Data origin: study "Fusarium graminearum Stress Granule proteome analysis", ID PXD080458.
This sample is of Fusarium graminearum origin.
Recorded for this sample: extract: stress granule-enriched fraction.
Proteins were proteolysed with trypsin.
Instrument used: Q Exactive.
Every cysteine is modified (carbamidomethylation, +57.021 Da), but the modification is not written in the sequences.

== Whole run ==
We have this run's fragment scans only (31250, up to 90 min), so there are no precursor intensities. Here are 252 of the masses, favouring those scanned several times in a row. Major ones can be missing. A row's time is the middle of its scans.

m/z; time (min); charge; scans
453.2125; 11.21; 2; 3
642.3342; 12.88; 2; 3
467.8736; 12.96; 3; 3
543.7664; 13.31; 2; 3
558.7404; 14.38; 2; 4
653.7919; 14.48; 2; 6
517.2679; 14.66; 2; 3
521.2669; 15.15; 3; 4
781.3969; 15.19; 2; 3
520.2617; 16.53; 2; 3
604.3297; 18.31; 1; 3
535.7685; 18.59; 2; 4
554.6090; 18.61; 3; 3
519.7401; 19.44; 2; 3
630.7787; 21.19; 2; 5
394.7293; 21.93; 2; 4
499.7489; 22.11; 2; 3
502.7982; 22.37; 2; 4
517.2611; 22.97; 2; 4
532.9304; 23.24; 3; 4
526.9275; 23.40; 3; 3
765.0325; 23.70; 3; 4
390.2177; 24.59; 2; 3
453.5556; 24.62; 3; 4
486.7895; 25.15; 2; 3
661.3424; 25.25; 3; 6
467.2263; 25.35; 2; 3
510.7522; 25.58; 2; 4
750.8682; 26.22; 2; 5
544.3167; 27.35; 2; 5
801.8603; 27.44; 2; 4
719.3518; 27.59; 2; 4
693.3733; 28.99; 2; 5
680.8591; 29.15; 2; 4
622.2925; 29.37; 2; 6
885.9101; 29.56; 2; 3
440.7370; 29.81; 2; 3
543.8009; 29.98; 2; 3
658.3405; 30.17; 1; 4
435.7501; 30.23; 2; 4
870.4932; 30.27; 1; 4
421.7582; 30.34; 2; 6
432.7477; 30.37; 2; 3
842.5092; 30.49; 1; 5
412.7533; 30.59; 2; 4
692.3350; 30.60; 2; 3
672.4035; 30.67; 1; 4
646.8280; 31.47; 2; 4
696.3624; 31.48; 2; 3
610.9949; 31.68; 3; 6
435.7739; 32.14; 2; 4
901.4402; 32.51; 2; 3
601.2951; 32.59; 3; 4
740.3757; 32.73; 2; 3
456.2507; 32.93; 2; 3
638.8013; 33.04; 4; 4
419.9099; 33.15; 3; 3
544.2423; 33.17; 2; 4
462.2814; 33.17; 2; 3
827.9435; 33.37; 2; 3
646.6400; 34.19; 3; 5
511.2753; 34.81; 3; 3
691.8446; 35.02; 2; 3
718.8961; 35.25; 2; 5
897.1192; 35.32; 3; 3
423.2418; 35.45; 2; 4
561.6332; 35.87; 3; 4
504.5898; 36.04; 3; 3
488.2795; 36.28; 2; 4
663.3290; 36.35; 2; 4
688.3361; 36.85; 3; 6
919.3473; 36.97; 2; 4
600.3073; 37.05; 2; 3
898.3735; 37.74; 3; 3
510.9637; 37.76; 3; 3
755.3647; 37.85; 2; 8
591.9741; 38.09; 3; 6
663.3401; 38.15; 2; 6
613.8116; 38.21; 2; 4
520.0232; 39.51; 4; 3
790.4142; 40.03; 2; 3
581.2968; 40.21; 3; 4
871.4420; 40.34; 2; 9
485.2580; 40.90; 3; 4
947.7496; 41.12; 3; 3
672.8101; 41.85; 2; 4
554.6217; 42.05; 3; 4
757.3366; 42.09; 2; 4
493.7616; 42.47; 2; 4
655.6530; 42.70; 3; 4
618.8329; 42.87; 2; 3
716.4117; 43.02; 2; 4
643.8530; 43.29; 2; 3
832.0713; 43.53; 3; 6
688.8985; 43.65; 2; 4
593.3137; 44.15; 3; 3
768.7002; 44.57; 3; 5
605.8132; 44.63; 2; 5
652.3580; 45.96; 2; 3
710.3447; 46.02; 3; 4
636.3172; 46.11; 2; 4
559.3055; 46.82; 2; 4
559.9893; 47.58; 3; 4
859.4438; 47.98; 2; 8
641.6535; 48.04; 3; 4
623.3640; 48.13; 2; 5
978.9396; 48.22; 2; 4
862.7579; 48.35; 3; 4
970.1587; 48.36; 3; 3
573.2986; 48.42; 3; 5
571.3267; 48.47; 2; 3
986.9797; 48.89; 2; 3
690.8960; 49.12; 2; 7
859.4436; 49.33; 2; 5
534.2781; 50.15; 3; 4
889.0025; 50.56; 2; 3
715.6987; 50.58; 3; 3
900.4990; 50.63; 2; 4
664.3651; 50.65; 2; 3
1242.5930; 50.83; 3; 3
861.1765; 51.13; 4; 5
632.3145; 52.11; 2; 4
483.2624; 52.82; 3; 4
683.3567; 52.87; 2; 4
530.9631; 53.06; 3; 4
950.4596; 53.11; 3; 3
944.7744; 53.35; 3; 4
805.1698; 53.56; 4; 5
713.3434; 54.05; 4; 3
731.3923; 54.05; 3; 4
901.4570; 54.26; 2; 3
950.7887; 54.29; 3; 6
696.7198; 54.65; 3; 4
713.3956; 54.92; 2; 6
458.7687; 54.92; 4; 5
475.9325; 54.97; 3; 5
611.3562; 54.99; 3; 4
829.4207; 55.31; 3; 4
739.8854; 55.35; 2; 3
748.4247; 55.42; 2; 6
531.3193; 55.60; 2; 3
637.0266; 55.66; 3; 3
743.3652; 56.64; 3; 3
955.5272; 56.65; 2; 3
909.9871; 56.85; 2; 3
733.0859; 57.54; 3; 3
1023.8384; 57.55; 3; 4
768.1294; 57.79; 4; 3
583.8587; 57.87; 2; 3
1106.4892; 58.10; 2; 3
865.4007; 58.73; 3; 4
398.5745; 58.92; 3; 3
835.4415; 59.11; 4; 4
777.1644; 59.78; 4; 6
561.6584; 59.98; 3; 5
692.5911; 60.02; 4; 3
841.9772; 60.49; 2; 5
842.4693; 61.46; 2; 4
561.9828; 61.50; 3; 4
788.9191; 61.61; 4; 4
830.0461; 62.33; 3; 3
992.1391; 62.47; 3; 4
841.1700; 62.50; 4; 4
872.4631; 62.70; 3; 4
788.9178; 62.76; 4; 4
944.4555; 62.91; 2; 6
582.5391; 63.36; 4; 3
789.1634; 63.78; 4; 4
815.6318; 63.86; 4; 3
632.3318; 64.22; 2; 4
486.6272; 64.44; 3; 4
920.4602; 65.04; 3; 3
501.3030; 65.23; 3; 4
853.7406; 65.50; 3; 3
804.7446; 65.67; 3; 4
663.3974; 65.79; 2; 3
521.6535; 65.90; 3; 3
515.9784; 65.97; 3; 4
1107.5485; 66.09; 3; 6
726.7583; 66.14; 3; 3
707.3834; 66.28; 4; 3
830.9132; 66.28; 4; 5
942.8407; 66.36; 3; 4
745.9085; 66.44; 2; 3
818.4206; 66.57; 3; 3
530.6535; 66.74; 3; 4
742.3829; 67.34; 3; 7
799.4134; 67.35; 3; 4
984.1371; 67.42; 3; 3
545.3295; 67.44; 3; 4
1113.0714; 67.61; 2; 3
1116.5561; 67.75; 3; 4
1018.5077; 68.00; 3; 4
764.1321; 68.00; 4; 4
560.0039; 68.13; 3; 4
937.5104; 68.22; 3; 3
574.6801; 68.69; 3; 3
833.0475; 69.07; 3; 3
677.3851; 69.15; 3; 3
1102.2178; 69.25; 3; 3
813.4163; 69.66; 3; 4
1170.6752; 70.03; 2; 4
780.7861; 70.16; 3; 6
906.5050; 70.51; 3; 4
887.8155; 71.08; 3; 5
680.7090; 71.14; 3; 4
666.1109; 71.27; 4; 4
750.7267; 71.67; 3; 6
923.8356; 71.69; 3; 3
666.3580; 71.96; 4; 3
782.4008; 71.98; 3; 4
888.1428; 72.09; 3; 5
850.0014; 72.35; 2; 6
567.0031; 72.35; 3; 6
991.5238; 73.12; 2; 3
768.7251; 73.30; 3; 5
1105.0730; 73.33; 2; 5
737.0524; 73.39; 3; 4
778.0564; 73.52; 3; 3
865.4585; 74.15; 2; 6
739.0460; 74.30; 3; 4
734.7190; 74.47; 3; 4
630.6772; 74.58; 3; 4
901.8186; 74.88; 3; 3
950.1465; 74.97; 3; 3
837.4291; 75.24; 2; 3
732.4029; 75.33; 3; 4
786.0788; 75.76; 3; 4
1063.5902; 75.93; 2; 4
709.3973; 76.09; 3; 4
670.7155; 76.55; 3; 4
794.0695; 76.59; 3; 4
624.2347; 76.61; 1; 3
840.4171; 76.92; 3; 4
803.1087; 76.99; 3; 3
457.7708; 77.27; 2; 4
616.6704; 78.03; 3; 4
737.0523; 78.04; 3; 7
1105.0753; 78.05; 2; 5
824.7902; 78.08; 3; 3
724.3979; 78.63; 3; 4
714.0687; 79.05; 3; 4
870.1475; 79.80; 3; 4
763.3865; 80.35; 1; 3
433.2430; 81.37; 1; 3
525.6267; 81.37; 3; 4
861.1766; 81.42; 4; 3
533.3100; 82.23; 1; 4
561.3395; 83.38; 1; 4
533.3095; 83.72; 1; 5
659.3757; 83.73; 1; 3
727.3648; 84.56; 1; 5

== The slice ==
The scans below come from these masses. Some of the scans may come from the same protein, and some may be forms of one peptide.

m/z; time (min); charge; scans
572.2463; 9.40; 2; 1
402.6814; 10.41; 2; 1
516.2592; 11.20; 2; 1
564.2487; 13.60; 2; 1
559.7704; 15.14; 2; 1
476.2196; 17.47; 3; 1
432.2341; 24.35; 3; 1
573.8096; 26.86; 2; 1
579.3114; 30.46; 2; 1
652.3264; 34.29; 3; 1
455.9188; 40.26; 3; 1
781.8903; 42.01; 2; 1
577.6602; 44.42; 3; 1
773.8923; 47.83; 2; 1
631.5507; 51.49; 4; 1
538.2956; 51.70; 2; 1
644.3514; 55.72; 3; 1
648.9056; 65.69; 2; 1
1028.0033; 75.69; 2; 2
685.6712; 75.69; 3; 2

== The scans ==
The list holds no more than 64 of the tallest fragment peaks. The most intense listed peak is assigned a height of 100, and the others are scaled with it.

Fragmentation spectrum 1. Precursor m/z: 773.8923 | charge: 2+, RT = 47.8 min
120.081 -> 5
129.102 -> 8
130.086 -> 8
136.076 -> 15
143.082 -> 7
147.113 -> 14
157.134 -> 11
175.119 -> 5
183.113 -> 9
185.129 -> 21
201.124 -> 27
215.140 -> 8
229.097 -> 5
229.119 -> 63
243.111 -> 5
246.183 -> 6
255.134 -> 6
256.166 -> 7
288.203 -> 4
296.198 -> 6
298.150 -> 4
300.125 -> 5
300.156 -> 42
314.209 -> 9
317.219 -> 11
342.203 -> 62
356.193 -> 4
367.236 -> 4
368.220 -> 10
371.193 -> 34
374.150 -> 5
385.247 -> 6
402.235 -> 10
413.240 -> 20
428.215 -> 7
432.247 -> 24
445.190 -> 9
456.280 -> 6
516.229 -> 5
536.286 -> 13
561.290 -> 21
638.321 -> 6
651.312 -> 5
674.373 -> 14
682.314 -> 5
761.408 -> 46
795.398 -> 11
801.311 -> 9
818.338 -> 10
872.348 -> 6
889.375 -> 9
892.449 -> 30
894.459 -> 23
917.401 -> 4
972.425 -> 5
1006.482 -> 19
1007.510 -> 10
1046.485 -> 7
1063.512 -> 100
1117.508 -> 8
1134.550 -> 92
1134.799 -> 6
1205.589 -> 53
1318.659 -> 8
ID: LDLAAGNMSLEDAVK (confidence 0.99)
Fragment matches: y1-H2O (129.102); y1-NH3 (130.086); int. AA (143.082); y1 (147.113); int. LA-CO (157.134); int. LA (185.129); a2 (201.124); b2 (229.119); int. AGN (243.111); y2 (246.183); int. LAA (256.166); int. DLA (300.156); a3 (314.209); y3 (317.219); b3 (342.203); int. DLAA (371.193); int. AGNM (374.150); a4 (385.247); b4 (413.240); y4 (432.247); y5 (561.290); b7-NH3 (638.321); y6 (674.373); y7 (761.408); y8 (892.449); y9 (1006.482); y10-NH3 (1046.485); y10 (1063.512); y11 (1134.550); y12 (1205.589); y13 (1318.659)

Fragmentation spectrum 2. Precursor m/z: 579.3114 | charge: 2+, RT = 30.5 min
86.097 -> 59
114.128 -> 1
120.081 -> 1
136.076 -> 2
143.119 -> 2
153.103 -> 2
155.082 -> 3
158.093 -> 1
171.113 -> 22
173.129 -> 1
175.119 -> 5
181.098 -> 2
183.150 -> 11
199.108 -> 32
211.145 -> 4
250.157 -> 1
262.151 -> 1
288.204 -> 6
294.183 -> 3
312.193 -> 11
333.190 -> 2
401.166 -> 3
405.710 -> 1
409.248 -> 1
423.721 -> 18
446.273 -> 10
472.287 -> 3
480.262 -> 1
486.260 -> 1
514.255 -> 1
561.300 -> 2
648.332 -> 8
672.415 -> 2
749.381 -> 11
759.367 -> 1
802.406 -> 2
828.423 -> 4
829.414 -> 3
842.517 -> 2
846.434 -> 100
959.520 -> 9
ID: TPIPTSDLASR (confidence 0.99)
Fragment matches: imm. L/I (86.097); y1-NH3 (158.093); a2 (171.113); y1 (175.119); b2-H2O (181.098); int. PI-CO (183.150); b2 (199.108); int. PI (211.145); y2 (262.151); b3-H2O (294.183); b3 (312.193); y3 (333.190); int. PTSD (401.166); b4 (409.248); y8++ (423.721); y4 (446.273); y9++ (480.262); int. PTSDL (514.255); y5 (561.300); y6 (648.332); y7 (749.381); y8-H2O (828.423); y8-NH3 (829.414); y8 (846.434); y9 (959.520)

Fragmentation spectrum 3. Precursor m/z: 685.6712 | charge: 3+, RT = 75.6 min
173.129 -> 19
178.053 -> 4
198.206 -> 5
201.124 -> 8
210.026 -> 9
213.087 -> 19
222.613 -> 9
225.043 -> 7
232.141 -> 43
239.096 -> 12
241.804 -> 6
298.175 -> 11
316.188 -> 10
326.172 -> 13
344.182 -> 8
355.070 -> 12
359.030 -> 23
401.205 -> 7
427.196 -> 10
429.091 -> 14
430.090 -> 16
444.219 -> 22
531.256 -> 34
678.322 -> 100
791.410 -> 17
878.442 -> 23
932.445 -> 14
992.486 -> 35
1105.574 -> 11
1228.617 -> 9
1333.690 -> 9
ID: [Acetyl]-TSIGTGYDLLNSIFSPDGR (confidence 0.99)
Fragment matches: int. SI-CO (173.129); int. SI (201.124); b2-H2O (213.087); y4++ (222.613); y2 (232.141); a3 (316.188); b3-H2O (326.172); b3 (344.182); b4 (401.205); y4-NH3 (427.196); y4 (444.219); y5 (531.256); y6 (678.322); y7 (791.410); y8 (878.442); b9-H2O (932.445); y9 (992.486); y10 (1105.574); y12 (1333.690)

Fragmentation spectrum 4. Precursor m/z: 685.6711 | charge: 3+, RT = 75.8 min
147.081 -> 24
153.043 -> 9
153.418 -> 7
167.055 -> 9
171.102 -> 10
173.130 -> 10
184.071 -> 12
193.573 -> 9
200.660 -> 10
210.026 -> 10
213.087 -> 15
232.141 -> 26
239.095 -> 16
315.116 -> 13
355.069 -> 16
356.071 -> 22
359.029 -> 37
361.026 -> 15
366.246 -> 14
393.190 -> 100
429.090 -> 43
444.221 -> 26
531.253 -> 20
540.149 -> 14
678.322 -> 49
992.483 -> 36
The same precursor as scan 3 and at about the same time. The peaks in common include scan 3's y2, y4, y5, y6 and y9.
ID: [Acetyl]-TSIGTGYDLLNSIFSPDGR (confidence 0.90)
Fragment matches: b2-H2O (213.087); y2 (232.141); y4 (444.221); y5 (531.253); y6 (678.322); y9 (992.483)

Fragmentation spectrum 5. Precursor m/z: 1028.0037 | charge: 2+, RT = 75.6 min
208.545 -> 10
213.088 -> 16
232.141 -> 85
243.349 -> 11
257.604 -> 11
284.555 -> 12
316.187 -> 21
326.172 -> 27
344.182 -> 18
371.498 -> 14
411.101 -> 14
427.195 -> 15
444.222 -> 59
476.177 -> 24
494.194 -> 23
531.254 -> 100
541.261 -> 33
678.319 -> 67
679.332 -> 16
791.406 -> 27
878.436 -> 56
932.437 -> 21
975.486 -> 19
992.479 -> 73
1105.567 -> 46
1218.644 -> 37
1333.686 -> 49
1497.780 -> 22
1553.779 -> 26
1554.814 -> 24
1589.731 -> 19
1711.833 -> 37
Same neutral mass as scan 3, in a different charge state and at about the same time. The peaks in common include that scan's y4, y5, y6, y7, y8, y9, y10 and y12.
ID: [Acetyl]-TSIGTGYDLLNSIFSPDGR (confidence 0.99)
Fragment matches: b2-H2O (213.088); y2 (232.141); a3 (316.187); b3-H2O (326.172); b3 (344.182); y4-NH3 (427.195); y4 (444.222); y5 (531.254); b6-H2O (541.261); y6 (678.319); y7 (791.406); y8 (878.436); b9-H2O (932.437); y9 (992.479); y10 (1105.567); y11 (1218.644); y12 (1333.686); y14 (1553.779); y16 (1711.833)

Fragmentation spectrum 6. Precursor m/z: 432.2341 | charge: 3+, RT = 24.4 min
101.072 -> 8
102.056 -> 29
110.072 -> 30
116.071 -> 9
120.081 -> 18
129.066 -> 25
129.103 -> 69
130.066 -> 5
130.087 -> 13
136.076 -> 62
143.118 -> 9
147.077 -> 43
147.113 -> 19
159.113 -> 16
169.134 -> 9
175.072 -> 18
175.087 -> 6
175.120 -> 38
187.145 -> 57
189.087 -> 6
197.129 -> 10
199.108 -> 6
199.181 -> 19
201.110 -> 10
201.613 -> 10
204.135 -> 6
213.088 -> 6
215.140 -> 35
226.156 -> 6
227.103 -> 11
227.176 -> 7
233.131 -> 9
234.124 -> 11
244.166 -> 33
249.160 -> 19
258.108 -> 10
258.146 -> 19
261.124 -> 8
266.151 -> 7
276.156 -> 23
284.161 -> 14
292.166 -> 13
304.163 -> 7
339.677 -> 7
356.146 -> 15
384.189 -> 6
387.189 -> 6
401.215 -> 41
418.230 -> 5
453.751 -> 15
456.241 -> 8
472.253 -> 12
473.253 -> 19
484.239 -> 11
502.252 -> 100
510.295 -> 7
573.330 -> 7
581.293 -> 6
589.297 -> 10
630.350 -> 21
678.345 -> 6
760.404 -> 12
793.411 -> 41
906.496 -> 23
ID: SSTLIYKPEEK (confidence 0.99)
Fragment matches: imm. E (102.056); y1-H2O (129.103); y2-NH3++ (130.066); y1-NH3 (130.087); imm. Y (136.076); a2 (147.077); y1 (147.113); b2 (175.072); b3-H2O (258.108); y2-H2O (258.146); y2 (276.156); int. PEE (356.146); y3-H2O (387.189); y7++ (453.751); y4-H2O (484.239); y4 (502.252); y8++ (510.295); y5 (630.350); y6 (793.411); y7 (906.496)

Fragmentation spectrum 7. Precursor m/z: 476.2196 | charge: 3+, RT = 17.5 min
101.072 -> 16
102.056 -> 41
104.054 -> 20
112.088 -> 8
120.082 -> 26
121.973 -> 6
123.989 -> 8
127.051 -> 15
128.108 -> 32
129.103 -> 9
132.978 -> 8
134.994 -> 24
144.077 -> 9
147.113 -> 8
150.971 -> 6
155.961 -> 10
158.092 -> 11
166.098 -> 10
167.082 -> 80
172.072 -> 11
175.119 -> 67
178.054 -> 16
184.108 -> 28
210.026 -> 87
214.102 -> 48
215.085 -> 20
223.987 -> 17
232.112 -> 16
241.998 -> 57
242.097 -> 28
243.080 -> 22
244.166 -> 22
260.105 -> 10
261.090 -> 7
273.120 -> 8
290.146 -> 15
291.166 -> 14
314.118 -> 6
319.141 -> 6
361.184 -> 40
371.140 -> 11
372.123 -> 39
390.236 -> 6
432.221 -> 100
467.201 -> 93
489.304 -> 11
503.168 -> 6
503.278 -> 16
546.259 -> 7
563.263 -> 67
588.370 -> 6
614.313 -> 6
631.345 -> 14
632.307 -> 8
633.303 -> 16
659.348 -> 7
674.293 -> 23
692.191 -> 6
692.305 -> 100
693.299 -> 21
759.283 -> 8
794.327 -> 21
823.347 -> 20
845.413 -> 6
ID: unassigned
Seems to contain ions of: QMEMAADR, charge 2, m/z 476.20; its peaks: y1 (175.119); b2 (260.105); y2 (290.146); y3 (361.184); y4 (432.221); y5 (563.263); y6 (692.305); y7 (823.347)

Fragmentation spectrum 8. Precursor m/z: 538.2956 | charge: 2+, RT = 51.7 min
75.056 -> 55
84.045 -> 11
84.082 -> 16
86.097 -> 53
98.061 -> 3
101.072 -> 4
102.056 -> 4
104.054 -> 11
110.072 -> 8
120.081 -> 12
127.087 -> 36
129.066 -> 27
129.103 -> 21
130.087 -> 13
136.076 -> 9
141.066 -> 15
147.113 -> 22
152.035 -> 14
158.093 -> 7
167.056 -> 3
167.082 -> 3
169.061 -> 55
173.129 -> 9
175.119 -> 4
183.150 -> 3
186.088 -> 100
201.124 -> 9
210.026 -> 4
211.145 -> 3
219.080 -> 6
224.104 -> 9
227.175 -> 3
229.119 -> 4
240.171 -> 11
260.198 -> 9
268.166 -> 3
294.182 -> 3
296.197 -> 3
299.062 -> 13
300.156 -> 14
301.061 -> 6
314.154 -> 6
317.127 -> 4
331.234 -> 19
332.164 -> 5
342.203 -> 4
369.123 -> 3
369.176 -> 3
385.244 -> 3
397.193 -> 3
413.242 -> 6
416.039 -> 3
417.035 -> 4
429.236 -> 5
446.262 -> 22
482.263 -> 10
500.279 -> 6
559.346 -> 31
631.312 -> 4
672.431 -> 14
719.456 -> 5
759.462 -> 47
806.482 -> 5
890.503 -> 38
ID: GQMSILDALK (confidence 0.99)
Fragment matches: imm. Q-NH3 (84.045); imm. K-NH3 (84.082); imm. L/I (86.097); imm. Q (101.072); imm. M (104.054); y1-H2O (129.103); y1-NH3 (130.087); y1 (147.113); a2 (158.093); b2-NH3 (169.061); int. SI-CO (173.129); b2 (186.088); int. SI (201.124); int. MS (219.080); int. IL (227.175); int. LD (229.119); y2 (260.198); int. LDA (300.156); int. MSI-H2O (314.154); b3 (317.127); y3 (331.234); int. MSI (332.164); int. ILD (342.203); int. ILDA (413.242); y4-NH3 (429.236); y4 (446.262); y5 (559.346); y6 (672.431); y7 (759.462); y8 (890.503)

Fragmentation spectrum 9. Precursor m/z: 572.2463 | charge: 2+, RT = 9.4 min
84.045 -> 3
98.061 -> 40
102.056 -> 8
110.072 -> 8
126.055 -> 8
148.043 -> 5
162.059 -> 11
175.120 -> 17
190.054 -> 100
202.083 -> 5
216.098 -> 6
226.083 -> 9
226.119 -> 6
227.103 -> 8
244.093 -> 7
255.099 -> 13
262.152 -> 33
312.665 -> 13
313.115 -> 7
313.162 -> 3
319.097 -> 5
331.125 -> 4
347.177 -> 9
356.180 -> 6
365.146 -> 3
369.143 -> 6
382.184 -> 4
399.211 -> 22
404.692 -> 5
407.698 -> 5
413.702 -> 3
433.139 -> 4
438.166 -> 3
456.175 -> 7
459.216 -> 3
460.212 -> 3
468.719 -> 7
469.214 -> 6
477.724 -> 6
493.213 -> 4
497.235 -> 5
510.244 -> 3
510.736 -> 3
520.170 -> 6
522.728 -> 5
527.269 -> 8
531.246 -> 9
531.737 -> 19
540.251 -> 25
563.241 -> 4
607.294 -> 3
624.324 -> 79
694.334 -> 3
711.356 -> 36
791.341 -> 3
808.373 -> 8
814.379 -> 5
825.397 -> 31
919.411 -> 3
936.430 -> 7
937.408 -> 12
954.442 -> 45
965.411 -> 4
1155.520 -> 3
ID: [Acetyl]-M[Oxidation]ENSPQHSR (confidence 0.99)
Fragment matches: imm. E-H2O (84.045); imm. E (102.056); imm. H (110.072); a1 (162.059); y1 (175.120); b1 (190.054); int. NS (202.083); int. EN-CO (216.098); int. EN-H2O (226.083); int. PQ (226.119); int. EN (244.093); b2-CH4SO (255.099); y2 (262.152); y5++ (312.665); int. ENS-H2O (313.115); b2 (319.097); int. ENS (331.125); y6-H2O++ (347.177); y6++ (356.180); b3-CH4SO (369.143); y3-NH3 (382.184); y3 (399.211); y7-NH3++ (404.692); b3 (433.139); b4-CH4SO (456.175); y8-H2O++ (468.719); y8-NH3++ (469.214); y8++ (477.724); y4-NH3 (510.244); b4 (520.170); y4 (527.269); precursor-CH4SO++ (540.251); precursor-H2O++ (563.241); y5-NH3 (607.294); y5 (624.324); y6-NH3 (694.334); y6 (711.356); y7-NH3 (808.373); y7 (825.397); y8-H2O (936.430); y8-NH3 (937.408); y8 (954.442)

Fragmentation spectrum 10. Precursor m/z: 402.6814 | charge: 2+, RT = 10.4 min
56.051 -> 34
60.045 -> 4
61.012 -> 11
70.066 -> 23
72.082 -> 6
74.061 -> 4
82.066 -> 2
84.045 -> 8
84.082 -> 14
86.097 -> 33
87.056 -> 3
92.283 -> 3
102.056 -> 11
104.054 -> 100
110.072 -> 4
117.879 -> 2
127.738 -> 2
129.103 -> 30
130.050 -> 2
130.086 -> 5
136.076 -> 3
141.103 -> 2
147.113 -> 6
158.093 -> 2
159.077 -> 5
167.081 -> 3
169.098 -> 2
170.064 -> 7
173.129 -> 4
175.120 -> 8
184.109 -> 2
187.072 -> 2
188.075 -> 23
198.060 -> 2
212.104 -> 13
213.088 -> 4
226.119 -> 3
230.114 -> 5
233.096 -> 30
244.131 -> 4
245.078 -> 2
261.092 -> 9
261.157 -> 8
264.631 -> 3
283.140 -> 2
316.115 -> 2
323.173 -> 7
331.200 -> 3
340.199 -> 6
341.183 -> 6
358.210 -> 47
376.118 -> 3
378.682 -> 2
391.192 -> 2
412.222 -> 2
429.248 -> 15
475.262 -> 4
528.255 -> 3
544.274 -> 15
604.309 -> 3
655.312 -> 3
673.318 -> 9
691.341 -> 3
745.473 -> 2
ID: MEDAPNK (confidence 0.99)
Fragment matches: imm. P (70.066); imm. E-H2O (84.045); imm. K-NH3 (84.082); imm. N (87.056); imm. E (102.056); imm. M (104.054); y1-H2O (129.103); y1-NH3 (130.086); int. AP-CO (141.103); y1 (147.113); int. DA-CO (159.077); int. AP (169.098); int. PN-CO (184.109); int. DA (187.072); int. PN (212.104); a2 (233.096); y2-NH3 (244.131); int. ED (245.078); b2 (261.092); y2 (261.157); int. APN (283.140); int. EDA (316.115); y3-H2O (340.199); y3-NH3 (341.183); y3 (358.210); b3 (376.118); y4-NH3 (412.222); y4 (429.248); y5 (544.274); y6-H2O (655.312); y6 (673.318)

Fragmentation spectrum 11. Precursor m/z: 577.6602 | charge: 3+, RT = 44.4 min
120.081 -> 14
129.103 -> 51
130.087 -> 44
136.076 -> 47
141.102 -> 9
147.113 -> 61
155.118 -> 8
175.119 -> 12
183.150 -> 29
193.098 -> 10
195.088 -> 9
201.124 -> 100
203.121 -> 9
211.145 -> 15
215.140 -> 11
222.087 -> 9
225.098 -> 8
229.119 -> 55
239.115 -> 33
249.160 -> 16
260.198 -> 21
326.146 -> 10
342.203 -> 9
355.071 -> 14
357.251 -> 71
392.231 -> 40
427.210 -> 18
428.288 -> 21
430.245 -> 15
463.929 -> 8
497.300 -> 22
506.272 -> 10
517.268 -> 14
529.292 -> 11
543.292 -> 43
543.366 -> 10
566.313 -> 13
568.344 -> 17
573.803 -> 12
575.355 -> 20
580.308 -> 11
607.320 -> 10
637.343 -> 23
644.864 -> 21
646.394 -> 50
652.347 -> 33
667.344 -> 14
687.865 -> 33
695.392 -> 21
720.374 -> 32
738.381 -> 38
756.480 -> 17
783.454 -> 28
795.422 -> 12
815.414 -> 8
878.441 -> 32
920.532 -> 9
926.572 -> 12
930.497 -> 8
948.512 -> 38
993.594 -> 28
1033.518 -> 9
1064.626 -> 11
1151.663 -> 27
ID: DLITHSAPIHAFAPLK (confidence 0.99)
Fragment matches: imm. F (120.081); y1-H2O (129.103); y1-NH3 (130.087); y1 (147.113); int. PI-CO (183.150); a2 (201.124); int. PI (211.145); int. IT (215.140); int. HS (225.098); b2 (229.119); int. TH (239.115); y2 (260.198); int. THS (326.146); b3 (342.203); y3 (357.251); y7++ (392.231); int. HAFA (427.210); y4 (428.288); y13+++ (463.929); y9++ (497.300); b10++ (543.292); int. PIHAF (566.313); y5 (575.355); b5 (580.308); int. PIHAFA (637.343); y12++ (644.864); y6 (646.394); b12++ (652.347); b6 (667.344); b13++ (687.865); y13++ (695.392); b7-H2O (720.374); b7 (738.381); y7 (783.454); b9 (948.512); y9 (993.594); y10 (1064.626); y11 (1151.663)

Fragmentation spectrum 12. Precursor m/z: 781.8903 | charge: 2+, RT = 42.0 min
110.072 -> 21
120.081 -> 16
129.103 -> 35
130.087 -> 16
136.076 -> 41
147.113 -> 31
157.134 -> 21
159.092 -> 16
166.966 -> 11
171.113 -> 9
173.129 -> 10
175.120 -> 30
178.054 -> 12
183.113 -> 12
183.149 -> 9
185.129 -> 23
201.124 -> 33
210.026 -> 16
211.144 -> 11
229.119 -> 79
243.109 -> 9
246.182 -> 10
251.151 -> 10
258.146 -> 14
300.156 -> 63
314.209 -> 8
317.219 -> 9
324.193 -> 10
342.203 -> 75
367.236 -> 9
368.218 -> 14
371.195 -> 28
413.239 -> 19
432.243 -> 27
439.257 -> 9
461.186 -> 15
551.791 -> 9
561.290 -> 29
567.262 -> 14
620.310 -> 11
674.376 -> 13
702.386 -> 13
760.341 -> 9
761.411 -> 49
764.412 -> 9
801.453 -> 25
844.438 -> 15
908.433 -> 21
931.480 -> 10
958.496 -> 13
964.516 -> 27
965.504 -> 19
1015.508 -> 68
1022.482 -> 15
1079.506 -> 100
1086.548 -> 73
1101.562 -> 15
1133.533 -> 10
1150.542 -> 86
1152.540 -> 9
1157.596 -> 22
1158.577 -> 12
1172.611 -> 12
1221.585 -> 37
Against scan 1, this peptide measures about 16.00 Da heavier. The peaks in common include scan 1's b4, y1, y2, y3, y4, y5, y6 and y7. Shifted by that mass: scan 1's y8 to 908.433, y9 to 1022.482, y10 to 1079.506, y11 to 1150.542, y12 to 1221.585.
ID: LDLAAGNM[Oxidation]SLEDAVK (confidence 0.99)
Fragment matches: y1-H2O (129.103); y1-NH3 (130.087); y1 (147.113); int. LA-CO (157.134); int. AV (171.113); int. LA (185.129); a2 (201.124); b2 (229.119); int. AGN (243.109); y2 (246.182); int. DLA (300.156); a3 (314.209); y3 (317.219); b3-H2O (324.193); b3 (342.203); int. DLAA (371.195); b4 (413.239); y4 (432.243); y5 (561.290); y11-NH3++ (567.262); y6 (674.376); y7 (761.411); y8-CH4SO (844.438); y8 (908.433); y10-CH4SO (1015.508); y9 (1022.482); y10 (1079.506); y11-CH4SO (1086.548); y11 (1150.542); y12 (1221.585)

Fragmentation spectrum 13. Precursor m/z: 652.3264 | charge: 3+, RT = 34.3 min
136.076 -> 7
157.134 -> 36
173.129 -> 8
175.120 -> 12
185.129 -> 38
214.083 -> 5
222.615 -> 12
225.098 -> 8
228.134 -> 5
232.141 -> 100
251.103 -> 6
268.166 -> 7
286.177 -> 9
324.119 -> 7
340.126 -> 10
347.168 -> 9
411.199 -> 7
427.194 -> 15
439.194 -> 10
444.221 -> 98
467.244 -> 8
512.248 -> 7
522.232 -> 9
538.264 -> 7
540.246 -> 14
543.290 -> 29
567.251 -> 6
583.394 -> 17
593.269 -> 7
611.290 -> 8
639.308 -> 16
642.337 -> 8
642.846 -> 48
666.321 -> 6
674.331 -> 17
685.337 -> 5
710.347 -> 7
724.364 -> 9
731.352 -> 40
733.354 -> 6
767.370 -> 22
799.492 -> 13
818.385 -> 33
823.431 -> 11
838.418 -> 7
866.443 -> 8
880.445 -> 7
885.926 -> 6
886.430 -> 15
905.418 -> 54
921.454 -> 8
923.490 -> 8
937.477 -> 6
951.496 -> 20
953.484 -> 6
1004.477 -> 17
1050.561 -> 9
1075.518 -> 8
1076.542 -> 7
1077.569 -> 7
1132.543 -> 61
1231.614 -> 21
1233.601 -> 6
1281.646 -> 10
ID: IATVDSHVGAVSSGMVPDGR (confidence 0.99)
Fragment matches: a2 (157.134); y1 (175.120); b2 (185.129); y4++ (222.615); int. SH (225.098); int. VGA (228.134); y2 (232.141); b3-H2O (268.166); b3 (286.177); int. DSH (340.126); y3 (347.168); y4-NH3 (427.194); int. VDSH (439.194); y4 (444.221); b10-H2O++ (467.244); y11++ (538.264); y5 (543.290); y6 (674.331); b7 (724.364); y7 (731.352); y8 (818.385); b8 (823.431); y18++ (885.926); y9 (905.418); y19++ (921.454); a10 (923.490); b10 (951.496); y10 (1004.477); b11 (1050.561); y11 (1075.518); y12 (1132.543); y13 (1231.614); b14 (1281.646)

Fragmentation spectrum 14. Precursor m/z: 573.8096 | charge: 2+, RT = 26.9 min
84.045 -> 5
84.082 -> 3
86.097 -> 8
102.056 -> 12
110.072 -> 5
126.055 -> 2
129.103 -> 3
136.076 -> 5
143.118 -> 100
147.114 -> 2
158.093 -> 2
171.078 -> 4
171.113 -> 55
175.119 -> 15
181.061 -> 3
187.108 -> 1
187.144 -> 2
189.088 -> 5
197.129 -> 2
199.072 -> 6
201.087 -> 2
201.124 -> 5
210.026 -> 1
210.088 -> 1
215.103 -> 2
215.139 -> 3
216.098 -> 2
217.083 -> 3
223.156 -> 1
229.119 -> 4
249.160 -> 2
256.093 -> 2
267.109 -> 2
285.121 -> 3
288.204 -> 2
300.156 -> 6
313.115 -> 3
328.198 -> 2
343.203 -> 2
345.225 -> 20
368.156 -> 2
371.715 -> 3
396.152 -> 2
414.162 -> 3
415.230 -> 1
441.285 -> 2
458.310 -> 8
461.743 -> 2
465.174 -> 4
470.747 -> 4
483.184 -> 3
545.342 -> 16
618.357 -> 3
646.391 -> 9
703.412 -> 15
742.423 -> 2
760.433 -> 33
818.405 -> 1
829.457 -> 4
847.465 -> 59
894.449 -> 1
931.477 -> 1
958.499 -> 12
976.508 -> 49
ID: AVESGGTSIGIR (confidence 0.99)
Fragment matches: imm. E-H2O (84.045); imm. L/I (86.097); imm. E (102.056); a2 (143.118); y1-NH3 (158.093); int. TS-H2O (171.078); b2 (171.113); y1 (175.119); int. TS (189.088); int. ES-H2O (199.072); int. SI (201.124); int. GGT (216.098); int. ES (217.083); int. VE (229.119); y2 (288.204); b3 (300.156); y3-NH3 (328.198); y7-H2O++ (343.203); y3 (345.225); y8-H2O++ (371.715); y9-H2O++ (415.230); y4-NH3 (441.285); y4 (458.310); y5 (545.342); y6 (646.391); y7 (703.412); y8-H2O (742.423); y8 (760.433); y9-H2O (829.457); y9 (847.465); y10-H2O (958.499); y10 (976.508)

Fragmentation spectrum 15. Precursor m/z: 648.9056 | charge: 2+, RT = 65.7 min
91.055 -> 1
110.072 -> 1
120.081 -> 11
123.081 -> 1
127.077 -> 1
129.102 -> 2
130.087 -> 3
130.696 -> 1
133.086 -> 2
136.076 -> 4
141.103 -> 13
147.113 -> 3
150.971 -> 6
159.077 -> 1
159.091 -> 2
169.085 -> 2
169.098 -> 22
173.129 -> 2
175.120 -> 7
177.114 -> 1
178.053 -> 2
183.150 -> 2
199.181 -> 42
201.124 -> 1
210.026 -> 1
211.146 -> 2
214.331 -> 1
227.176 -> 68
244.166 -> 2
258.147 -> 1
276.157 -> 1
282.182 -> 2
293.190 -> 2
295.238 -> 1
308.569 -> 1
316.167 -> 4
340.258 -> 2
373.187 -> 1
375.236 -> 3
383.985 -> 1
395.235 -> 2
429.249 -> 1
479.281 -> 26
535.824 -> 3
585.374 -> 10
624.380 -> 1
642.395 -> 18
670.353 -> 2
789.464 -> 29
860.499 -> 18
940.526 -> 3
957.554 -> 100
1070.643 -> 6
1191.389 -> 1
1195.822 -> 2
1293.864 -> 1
ID: ILIPAFGPLSIR (confidence 0.99)
Fragment matches: imm. F (120.081); int. PA-CO (141.103); int. PA (169.098); int. LS-CO (173.129); y1 (175.120); int. IP-CO (183.150); a2 (199.181); int. LS (201.124); int. IP (211.146); b2 (227.176); int. IPA (282.182); int. PAF (316.167); b3 (340.258); int. PAFG (373.187); y3 (375.236); y7++ (395.235); int. IPAF (429.249); y9++ (479.281); y10++ (535.824); y5 (585.374); y6-H2O (624.380); y6 (642.395); y7 (789.464); y8 (860.499); y9-NH3 (940.526); y9 (957.554); y10 (1070.643)

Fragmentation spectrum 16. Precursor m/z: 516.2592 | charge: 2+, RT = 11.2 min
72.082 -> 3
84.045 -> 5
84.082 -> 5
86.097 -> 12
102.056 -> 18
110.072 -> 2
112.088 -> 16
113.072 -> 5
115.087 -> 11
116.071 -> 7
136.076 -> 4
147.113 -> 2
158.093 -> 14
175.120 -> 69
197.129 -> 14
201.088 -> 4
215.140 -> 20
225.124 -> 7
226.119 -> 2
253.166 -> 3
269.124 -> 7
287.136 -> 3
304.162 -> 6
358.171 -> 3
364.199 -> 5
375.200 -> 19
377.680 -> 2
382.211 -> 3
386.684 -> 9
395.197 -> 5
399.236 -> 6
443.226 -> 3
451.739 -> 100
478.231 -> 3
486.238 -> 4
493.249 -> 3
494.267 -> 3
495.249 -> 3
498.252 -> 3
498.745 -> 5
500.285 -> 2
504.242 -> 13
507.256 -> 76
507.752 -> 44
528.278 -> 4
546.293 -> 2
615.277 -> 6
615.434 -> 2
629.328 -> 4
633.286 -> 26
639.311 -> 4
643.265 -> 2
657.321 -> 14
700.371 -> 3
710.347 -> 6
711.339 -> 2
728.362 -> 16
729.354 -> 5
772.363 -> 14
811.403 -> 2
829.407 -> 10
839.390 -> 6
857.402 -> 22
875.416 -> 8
ID: ELREEAER (confidence 0.99)
Fragment matches: imm. E-H2O (84.045); imm. L/I (86.097); a1 (102.056); imm. R-NH3 (112.088); y1-NH3 (158.093); y1 (175.120); int. EA (201.088); a2 (215.140); b2-H2O (225.124); y2-NH3 (287.136); y2 (304.162); y3-NH3 (358.171); y3 (375.200); b3-NH3 (382.211); y6-NH3++ (386.684); y6++ (395.197); b3 (399.236); y7-NH3++ (443.226); y7++ (451.739); a4 (500.285); y4 (504.242); precursor-H2O++ (507.256); precursor-NH3++ (507.752); b4 (528.278); y5-H2O (615.277); a5 (629.328); y5 (633.286); b5-H2O (639.311); b5 (657.321); b6-H2O (710.347); b6-NH3 (711.339); b6 (728.362); y6-NH3 (772.363); a7 (829.407); b7-H2O (839.390); b7 (857.402)

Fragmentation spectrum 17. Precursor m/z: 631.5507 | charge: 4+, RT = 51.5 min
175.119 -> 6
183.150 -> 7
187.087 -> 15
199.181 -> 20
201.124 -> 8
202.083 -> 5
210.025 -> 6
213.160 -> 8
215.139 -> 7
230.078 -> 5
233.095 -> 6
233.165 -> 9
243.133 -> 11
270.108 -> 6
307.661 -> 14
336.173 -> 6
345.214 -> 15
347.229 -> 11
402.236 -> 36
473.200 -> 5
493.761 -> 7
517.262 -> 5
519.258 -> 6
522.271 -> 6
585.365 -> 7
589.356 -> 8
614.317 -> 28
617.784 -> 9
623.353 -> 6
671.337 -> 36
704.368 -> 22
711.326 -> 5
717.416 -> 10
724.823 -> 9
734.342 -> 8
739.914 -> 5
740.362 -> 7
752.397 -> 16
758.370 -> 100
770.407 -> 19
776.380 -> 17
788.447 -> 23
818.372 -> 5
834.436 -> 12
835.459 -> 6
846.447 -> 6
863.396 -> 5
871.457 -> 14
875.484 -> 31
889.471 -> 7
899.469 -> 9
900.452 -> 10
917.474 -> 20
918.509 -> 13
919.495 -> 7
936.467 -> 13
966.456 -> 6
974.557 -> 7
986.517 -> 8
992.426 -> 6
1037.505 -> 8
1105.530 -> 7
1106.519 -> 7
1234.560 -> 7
ID: DNKDKDFELEMTWISGPDGPTK (confidence 0.99)
Fragment matches: int. IS (201.124); a2 (202.083); int. EL-CO (215.139); b2 (230.078); int. MT (233.095); int. EL (243.133); int. GPD (270.108); y6++ (307.661); y7++ (336.173); y3 (345.214); y4 (402.236); b4 (473.200); y5 (517.262); y6 (614.317); b10++ (617.784); y7 (671.337); b12-H2O++ (724.823); y8-H2O (740.362); y8 (758.370); b7 (863.396); y9 (871.457); b8 (992.426); b10 (1234.560)

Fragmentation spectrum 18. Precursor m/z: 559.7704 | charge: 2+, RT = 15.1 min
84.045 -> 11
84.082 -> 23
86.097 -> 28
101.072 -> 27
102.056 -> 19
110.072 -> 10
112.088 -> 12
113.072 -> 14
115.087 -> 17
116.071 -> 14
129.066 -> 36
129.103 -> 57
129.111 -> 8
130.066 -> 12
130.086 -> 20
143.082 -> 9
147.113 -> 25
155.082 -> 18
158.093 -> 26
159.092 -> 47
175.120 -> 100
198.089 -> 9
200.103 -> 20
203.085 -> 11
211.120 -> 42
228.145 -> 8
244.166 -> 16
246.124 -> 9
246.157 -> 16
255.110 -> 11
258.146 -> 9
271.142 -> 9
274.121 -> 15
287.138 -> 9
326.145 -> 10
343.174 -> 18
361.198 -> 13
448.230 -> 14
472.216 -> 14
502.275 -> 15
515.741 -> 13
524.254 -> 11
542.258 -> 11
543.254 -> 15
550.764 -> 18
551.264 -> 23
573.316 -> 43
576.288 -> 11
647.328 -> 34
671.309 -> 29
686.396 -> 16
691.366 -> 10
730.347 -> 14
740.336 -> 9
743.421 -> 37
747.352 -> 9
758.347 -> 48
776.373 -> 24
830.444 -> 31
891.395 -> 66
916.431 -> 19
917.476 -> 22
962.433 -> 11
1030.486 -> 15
ID: ARDEAQSWR (confidence 0.99)
Fragment matches: imm. E-H2O (84.045); imm. Q (101.072); imm. E (102.056); imm. R-NH3 (112.088); y1-NH3 (158.093); imm. W (159.092); y1 (175.120); b2-NH3 (211.120); b2 (228.145); int. SW-CO (246.124); int. SW (274.121); b3-NH3 (326.145); b3 (343.174); y2 (361.198); y3 (448.230); b4 (472.216); y8-NH3++ (515.741); y8++ (524.254); b5 (543.254); precursor-H2O++ (550.764); precursor-NH3++ (551.264); y4 (576.288); y5 (647.328); b6 (671.309); a7 (730.347); b7-H2O (740.336); b7 (758.347); y6 (776.373); y7 (891.395); y8-NH3 (1030.486)
Likely also present: AGASSGLAQQAR, charge 2, m/z 558.79; its peaks: b2 (129.066); b3 (200.103); y2 (246.157); b4 (287.138); y4 (502.275); y6 (686.396); y7 (743.421)

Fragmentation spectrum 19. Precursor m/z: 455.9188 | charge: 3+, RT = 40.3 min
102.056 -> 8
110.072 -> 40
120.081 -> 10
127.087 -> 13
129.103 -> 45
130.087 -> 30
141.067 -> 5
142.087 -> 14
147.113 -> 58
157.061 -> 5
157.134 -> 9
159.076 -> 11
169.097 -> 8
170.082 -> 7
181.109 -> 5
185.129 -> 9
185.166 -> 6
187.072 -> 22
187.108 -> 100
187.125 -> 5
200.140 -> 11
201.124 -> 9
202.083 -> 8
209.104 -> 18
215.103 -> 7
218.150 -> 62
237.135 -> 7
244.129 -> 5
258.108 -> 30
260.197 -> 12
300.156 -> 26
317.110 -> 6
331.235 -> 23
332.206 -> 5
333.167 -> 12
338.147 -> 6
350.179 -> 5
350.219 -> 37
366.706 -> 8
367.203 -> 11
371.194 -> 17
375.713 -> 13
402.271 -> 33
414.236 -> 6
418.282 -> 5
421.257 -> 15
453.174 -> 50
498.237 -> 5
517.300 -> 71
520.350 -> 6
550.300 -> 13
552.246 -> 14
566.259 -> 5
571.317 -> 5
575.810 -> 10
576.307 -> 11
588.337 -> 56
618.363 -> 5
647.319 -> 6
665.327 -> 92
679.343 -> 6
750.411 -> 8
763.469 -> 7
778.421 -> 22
ID: LVHAEDLADALAK (confidence 0.99)
Fragment matches: imm. E (102.056); imm. H (110.072); y1-H2O (129.103); y1-NH3 (130.087); y1 (147.113); int. LA-CO (157.134); int. AD-CO (159.076); int. HA-CO (181.109); int. LA (185.129); a2 (185.166); int. AD (187.072); y2-H2O (200.140); y2-NH3 (201.124); int. HA (209.104); y2 (218.150); int. VH (237.135); int. ADA (258.108); int. DLA (300.156); y3 (331.235); b3-H2O (332.206); b6++ (333.167); int. HAE (338.147); b3 (350.219); int. LADA (371.194); y4 (402.271); b4 (421.257); int. HAED (453.174); y5 (517.300); b5 (550.300); y6 (588.337); b6-H2O (647.319); b6 (665.327)

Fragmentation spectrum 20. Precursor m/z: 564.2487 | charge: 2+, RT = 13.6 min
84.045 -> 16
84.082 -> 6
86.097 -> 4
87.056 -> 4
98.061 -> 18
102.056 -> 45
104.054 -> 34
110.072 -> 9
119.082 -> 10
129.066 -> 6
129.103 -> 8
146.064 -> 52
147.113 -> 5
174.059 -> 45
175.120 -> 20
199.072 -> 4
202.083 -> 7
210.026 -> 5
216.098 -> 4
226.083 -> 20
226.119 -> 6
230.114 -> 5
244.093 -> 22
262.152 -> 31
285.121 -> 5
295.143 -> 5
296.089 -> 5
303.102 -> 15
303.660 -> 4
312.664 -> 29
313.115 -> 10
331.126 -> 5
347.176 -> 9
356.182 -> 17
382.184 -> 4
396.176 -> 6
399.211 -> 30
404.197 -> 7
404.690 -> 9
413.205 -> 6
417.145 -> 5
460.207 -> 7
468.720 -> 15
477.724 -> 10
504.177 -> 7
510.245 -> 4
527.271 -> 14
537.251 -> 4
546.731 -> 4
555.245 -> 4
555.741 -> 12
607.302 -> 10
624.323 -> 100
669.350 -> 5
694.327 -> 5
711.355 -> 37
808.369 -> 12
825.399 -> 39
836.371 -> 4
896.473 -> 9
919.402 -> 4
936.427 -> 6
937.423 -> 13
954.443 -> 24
Compared with scan 9, the neutral mass is about 16.00 Da lighter. Recurring here: scan 9's y4, y5, y5++, y6, y6++, y7, y8 and y8++. Moved by the same mass: scan 9's b1 to 174.059, b2 to 303.102, b3 to 417.145, b4 to 504.177.
ID: [Acetyl]-MENSPQHSR (confidence 0.99)
Fragment matches: imm. E-H2O (84.045); imm. N (87.056); imm. E (102.056); imm. M (104.054); imm. H (110.072); a1 (146.064); b1 (174.059); y1 (175.120); int. NS (202.083); int. EN-CO (216.098); int. EN-H2O (226.083); int. PQ (226.119); int. EN (244.093); y2 (262.152); b2 (303.102); y5-H2O++ (303.660); y5++ (312.664); int. ENS-H2O (313.115); int. ENS (331.126); y6-H2O++ (347.176); y6++ (356.182); y3-NH3 (382.184); y3 (399.211); y7-H2O++ (404.197); y7-NH3++ (404.690); y7++ (413.205); b3 (417.145); y8-H2O++ (468.720); y8++ (477.724); b4 (504.177); y4-NH3 (510.245); y4 (527.271); precursor-H2O++ (555.245); precursor-NH3++ (555.741); y5-NH3 (607.302); y5 (624.323); y6-NH3 (694.327); y6 (711.355); y7-NH3 (808.369); y7 (825.399); y8-H2O (936.427); y8-NH3 (937.423); y8 (954.443)

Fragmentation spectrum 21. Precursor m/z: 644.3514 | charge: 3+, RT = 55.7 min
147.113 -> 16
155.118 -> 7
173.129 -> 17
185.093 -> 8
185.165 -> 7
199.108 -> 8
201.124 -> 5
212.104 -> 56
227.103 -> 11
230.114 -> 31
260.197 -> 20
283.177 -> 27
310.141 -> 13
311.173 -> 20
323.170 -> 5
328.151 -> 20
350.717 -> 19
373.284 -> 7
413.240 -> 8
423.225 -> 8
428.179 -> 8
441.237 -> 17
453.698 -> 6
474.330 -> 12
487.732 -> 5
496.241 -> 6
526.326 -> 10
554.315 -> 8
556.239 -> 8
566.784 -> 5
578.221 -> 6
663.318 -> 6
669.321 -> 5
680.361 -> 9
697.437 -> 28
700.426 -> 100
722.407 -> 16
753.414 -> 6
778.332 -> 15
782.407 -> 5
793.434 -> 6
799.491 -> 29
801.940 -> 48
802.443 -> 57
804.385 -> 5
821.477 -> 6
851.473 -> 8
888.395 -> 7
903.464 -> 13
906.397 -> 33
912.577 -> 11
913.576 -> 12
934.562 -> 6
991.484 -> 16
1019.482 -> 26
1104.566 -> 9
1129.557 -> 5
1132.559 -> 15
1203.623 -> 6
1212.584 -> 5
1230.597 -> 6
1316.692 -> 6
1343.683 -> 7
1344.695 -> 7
ID: no peptide assigned

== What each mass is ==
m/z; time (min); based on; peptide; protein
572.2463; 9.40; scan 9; [Acetyl]-M[Oxidation]ENSPQHSR; Inhibitor of calcineurin (A0A2H3G7A1)
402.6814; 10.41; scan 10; MEDAPNK; Inhibitor of calcineurin (A0A2H3G7A1)
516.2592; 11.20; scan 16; ELREEAER; Proteasome subunit alpha type (A0A4U9EMS7)
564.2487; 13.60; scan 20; [Acetyl]-MENSPQHSR; Inhibitor of calcineurin (A0A2H3G7A1)
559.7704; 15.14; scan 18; ARDEAQSWR; Proteasome subunit alpha type (A0A4U9EMS7)
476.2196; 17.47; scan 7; not assigned; -
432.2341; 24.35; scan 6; SSTLIYKPEEK; Inhibitor of calcineurin (A0A2H3G7A1)
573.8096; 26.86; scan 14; AVESGGTSIGIR; Proteasome subunit alpha type (A0A4U9EMS7)
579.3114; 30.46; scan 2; TPIPTSDLASR; Proteasome subunit alpha type (A0A4U9EMS7)
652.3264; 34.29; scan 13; IATVDSHVGAVSSGMVPDGR; Proteasome subunit alpha type (A0A4U9EMS7)
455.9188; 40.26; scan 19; LVHAEDLADALAK; Inhibitor of calcineurin (A0A2H3G7A1)
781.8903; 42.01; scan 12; LDLAAGNM[Oxidation]SLEDAVK; Proteasome subunit alpha type (A0A4U9EMS7)
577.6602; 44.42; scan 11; DLITHSAPIHAFAPLK; Inhibitor of calcineurin (A0A2H3G7A1)
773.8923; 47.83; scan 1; LDLAAGNMSLEDAVK; Proteasome subunit alpha type (A0A4U9EMS7)
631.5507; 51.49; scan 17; DNKDKDFELEMTWISGPDGPTK; Proteasome subunit alpha type (A0A4U9EMS7)
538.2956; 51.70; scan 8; GQMSILDALK; 40S ribosomal protein S12 (A0A2H3HTX7)
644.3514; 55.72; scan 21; not assigned; -
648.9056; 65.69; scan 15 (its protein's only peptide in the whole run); ILIPAFGPLSIR; Bifunctional cytochrome P450/NADPH--P450 reductase (A0A2H3H8D5) (rests on one peptide)
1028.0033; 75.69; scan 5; [Acetyl]-TSIGTGYDLLNSIFSPDGR; Proteasome subunit alpha type (A0A4U9EMS7)
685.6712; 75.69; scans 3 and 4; [Acetyl]-TSIGTGYDLLNSIFSPDGR; Proteasome subunit alpha type (A0A4U9EMS7)

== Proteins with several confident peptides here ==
- Scans 1, 2, 3, 4, 5, 12, 13, 14, 16, 17 and 18: 8 peptides of Proteasome subunit alpha type (FUG_LOCUS145485, A0A4U9EMS7, Gibberella zeae). These scans cover residues 2-20, 30-41, 67-86, 92-100, 105-115, 205-219, 231-252 and 261-268 of its 296 residues.
- Scans 6, 9, 10, 11, 19 and 20: 5 peptides of Inhibitor of calcineurin (FUG_LOCUS289680, A0A2H3G7A1, Gibberella zeae). These scans cover residues 1-9, 64-79, 153-172 and 203-213 of its 255 residues.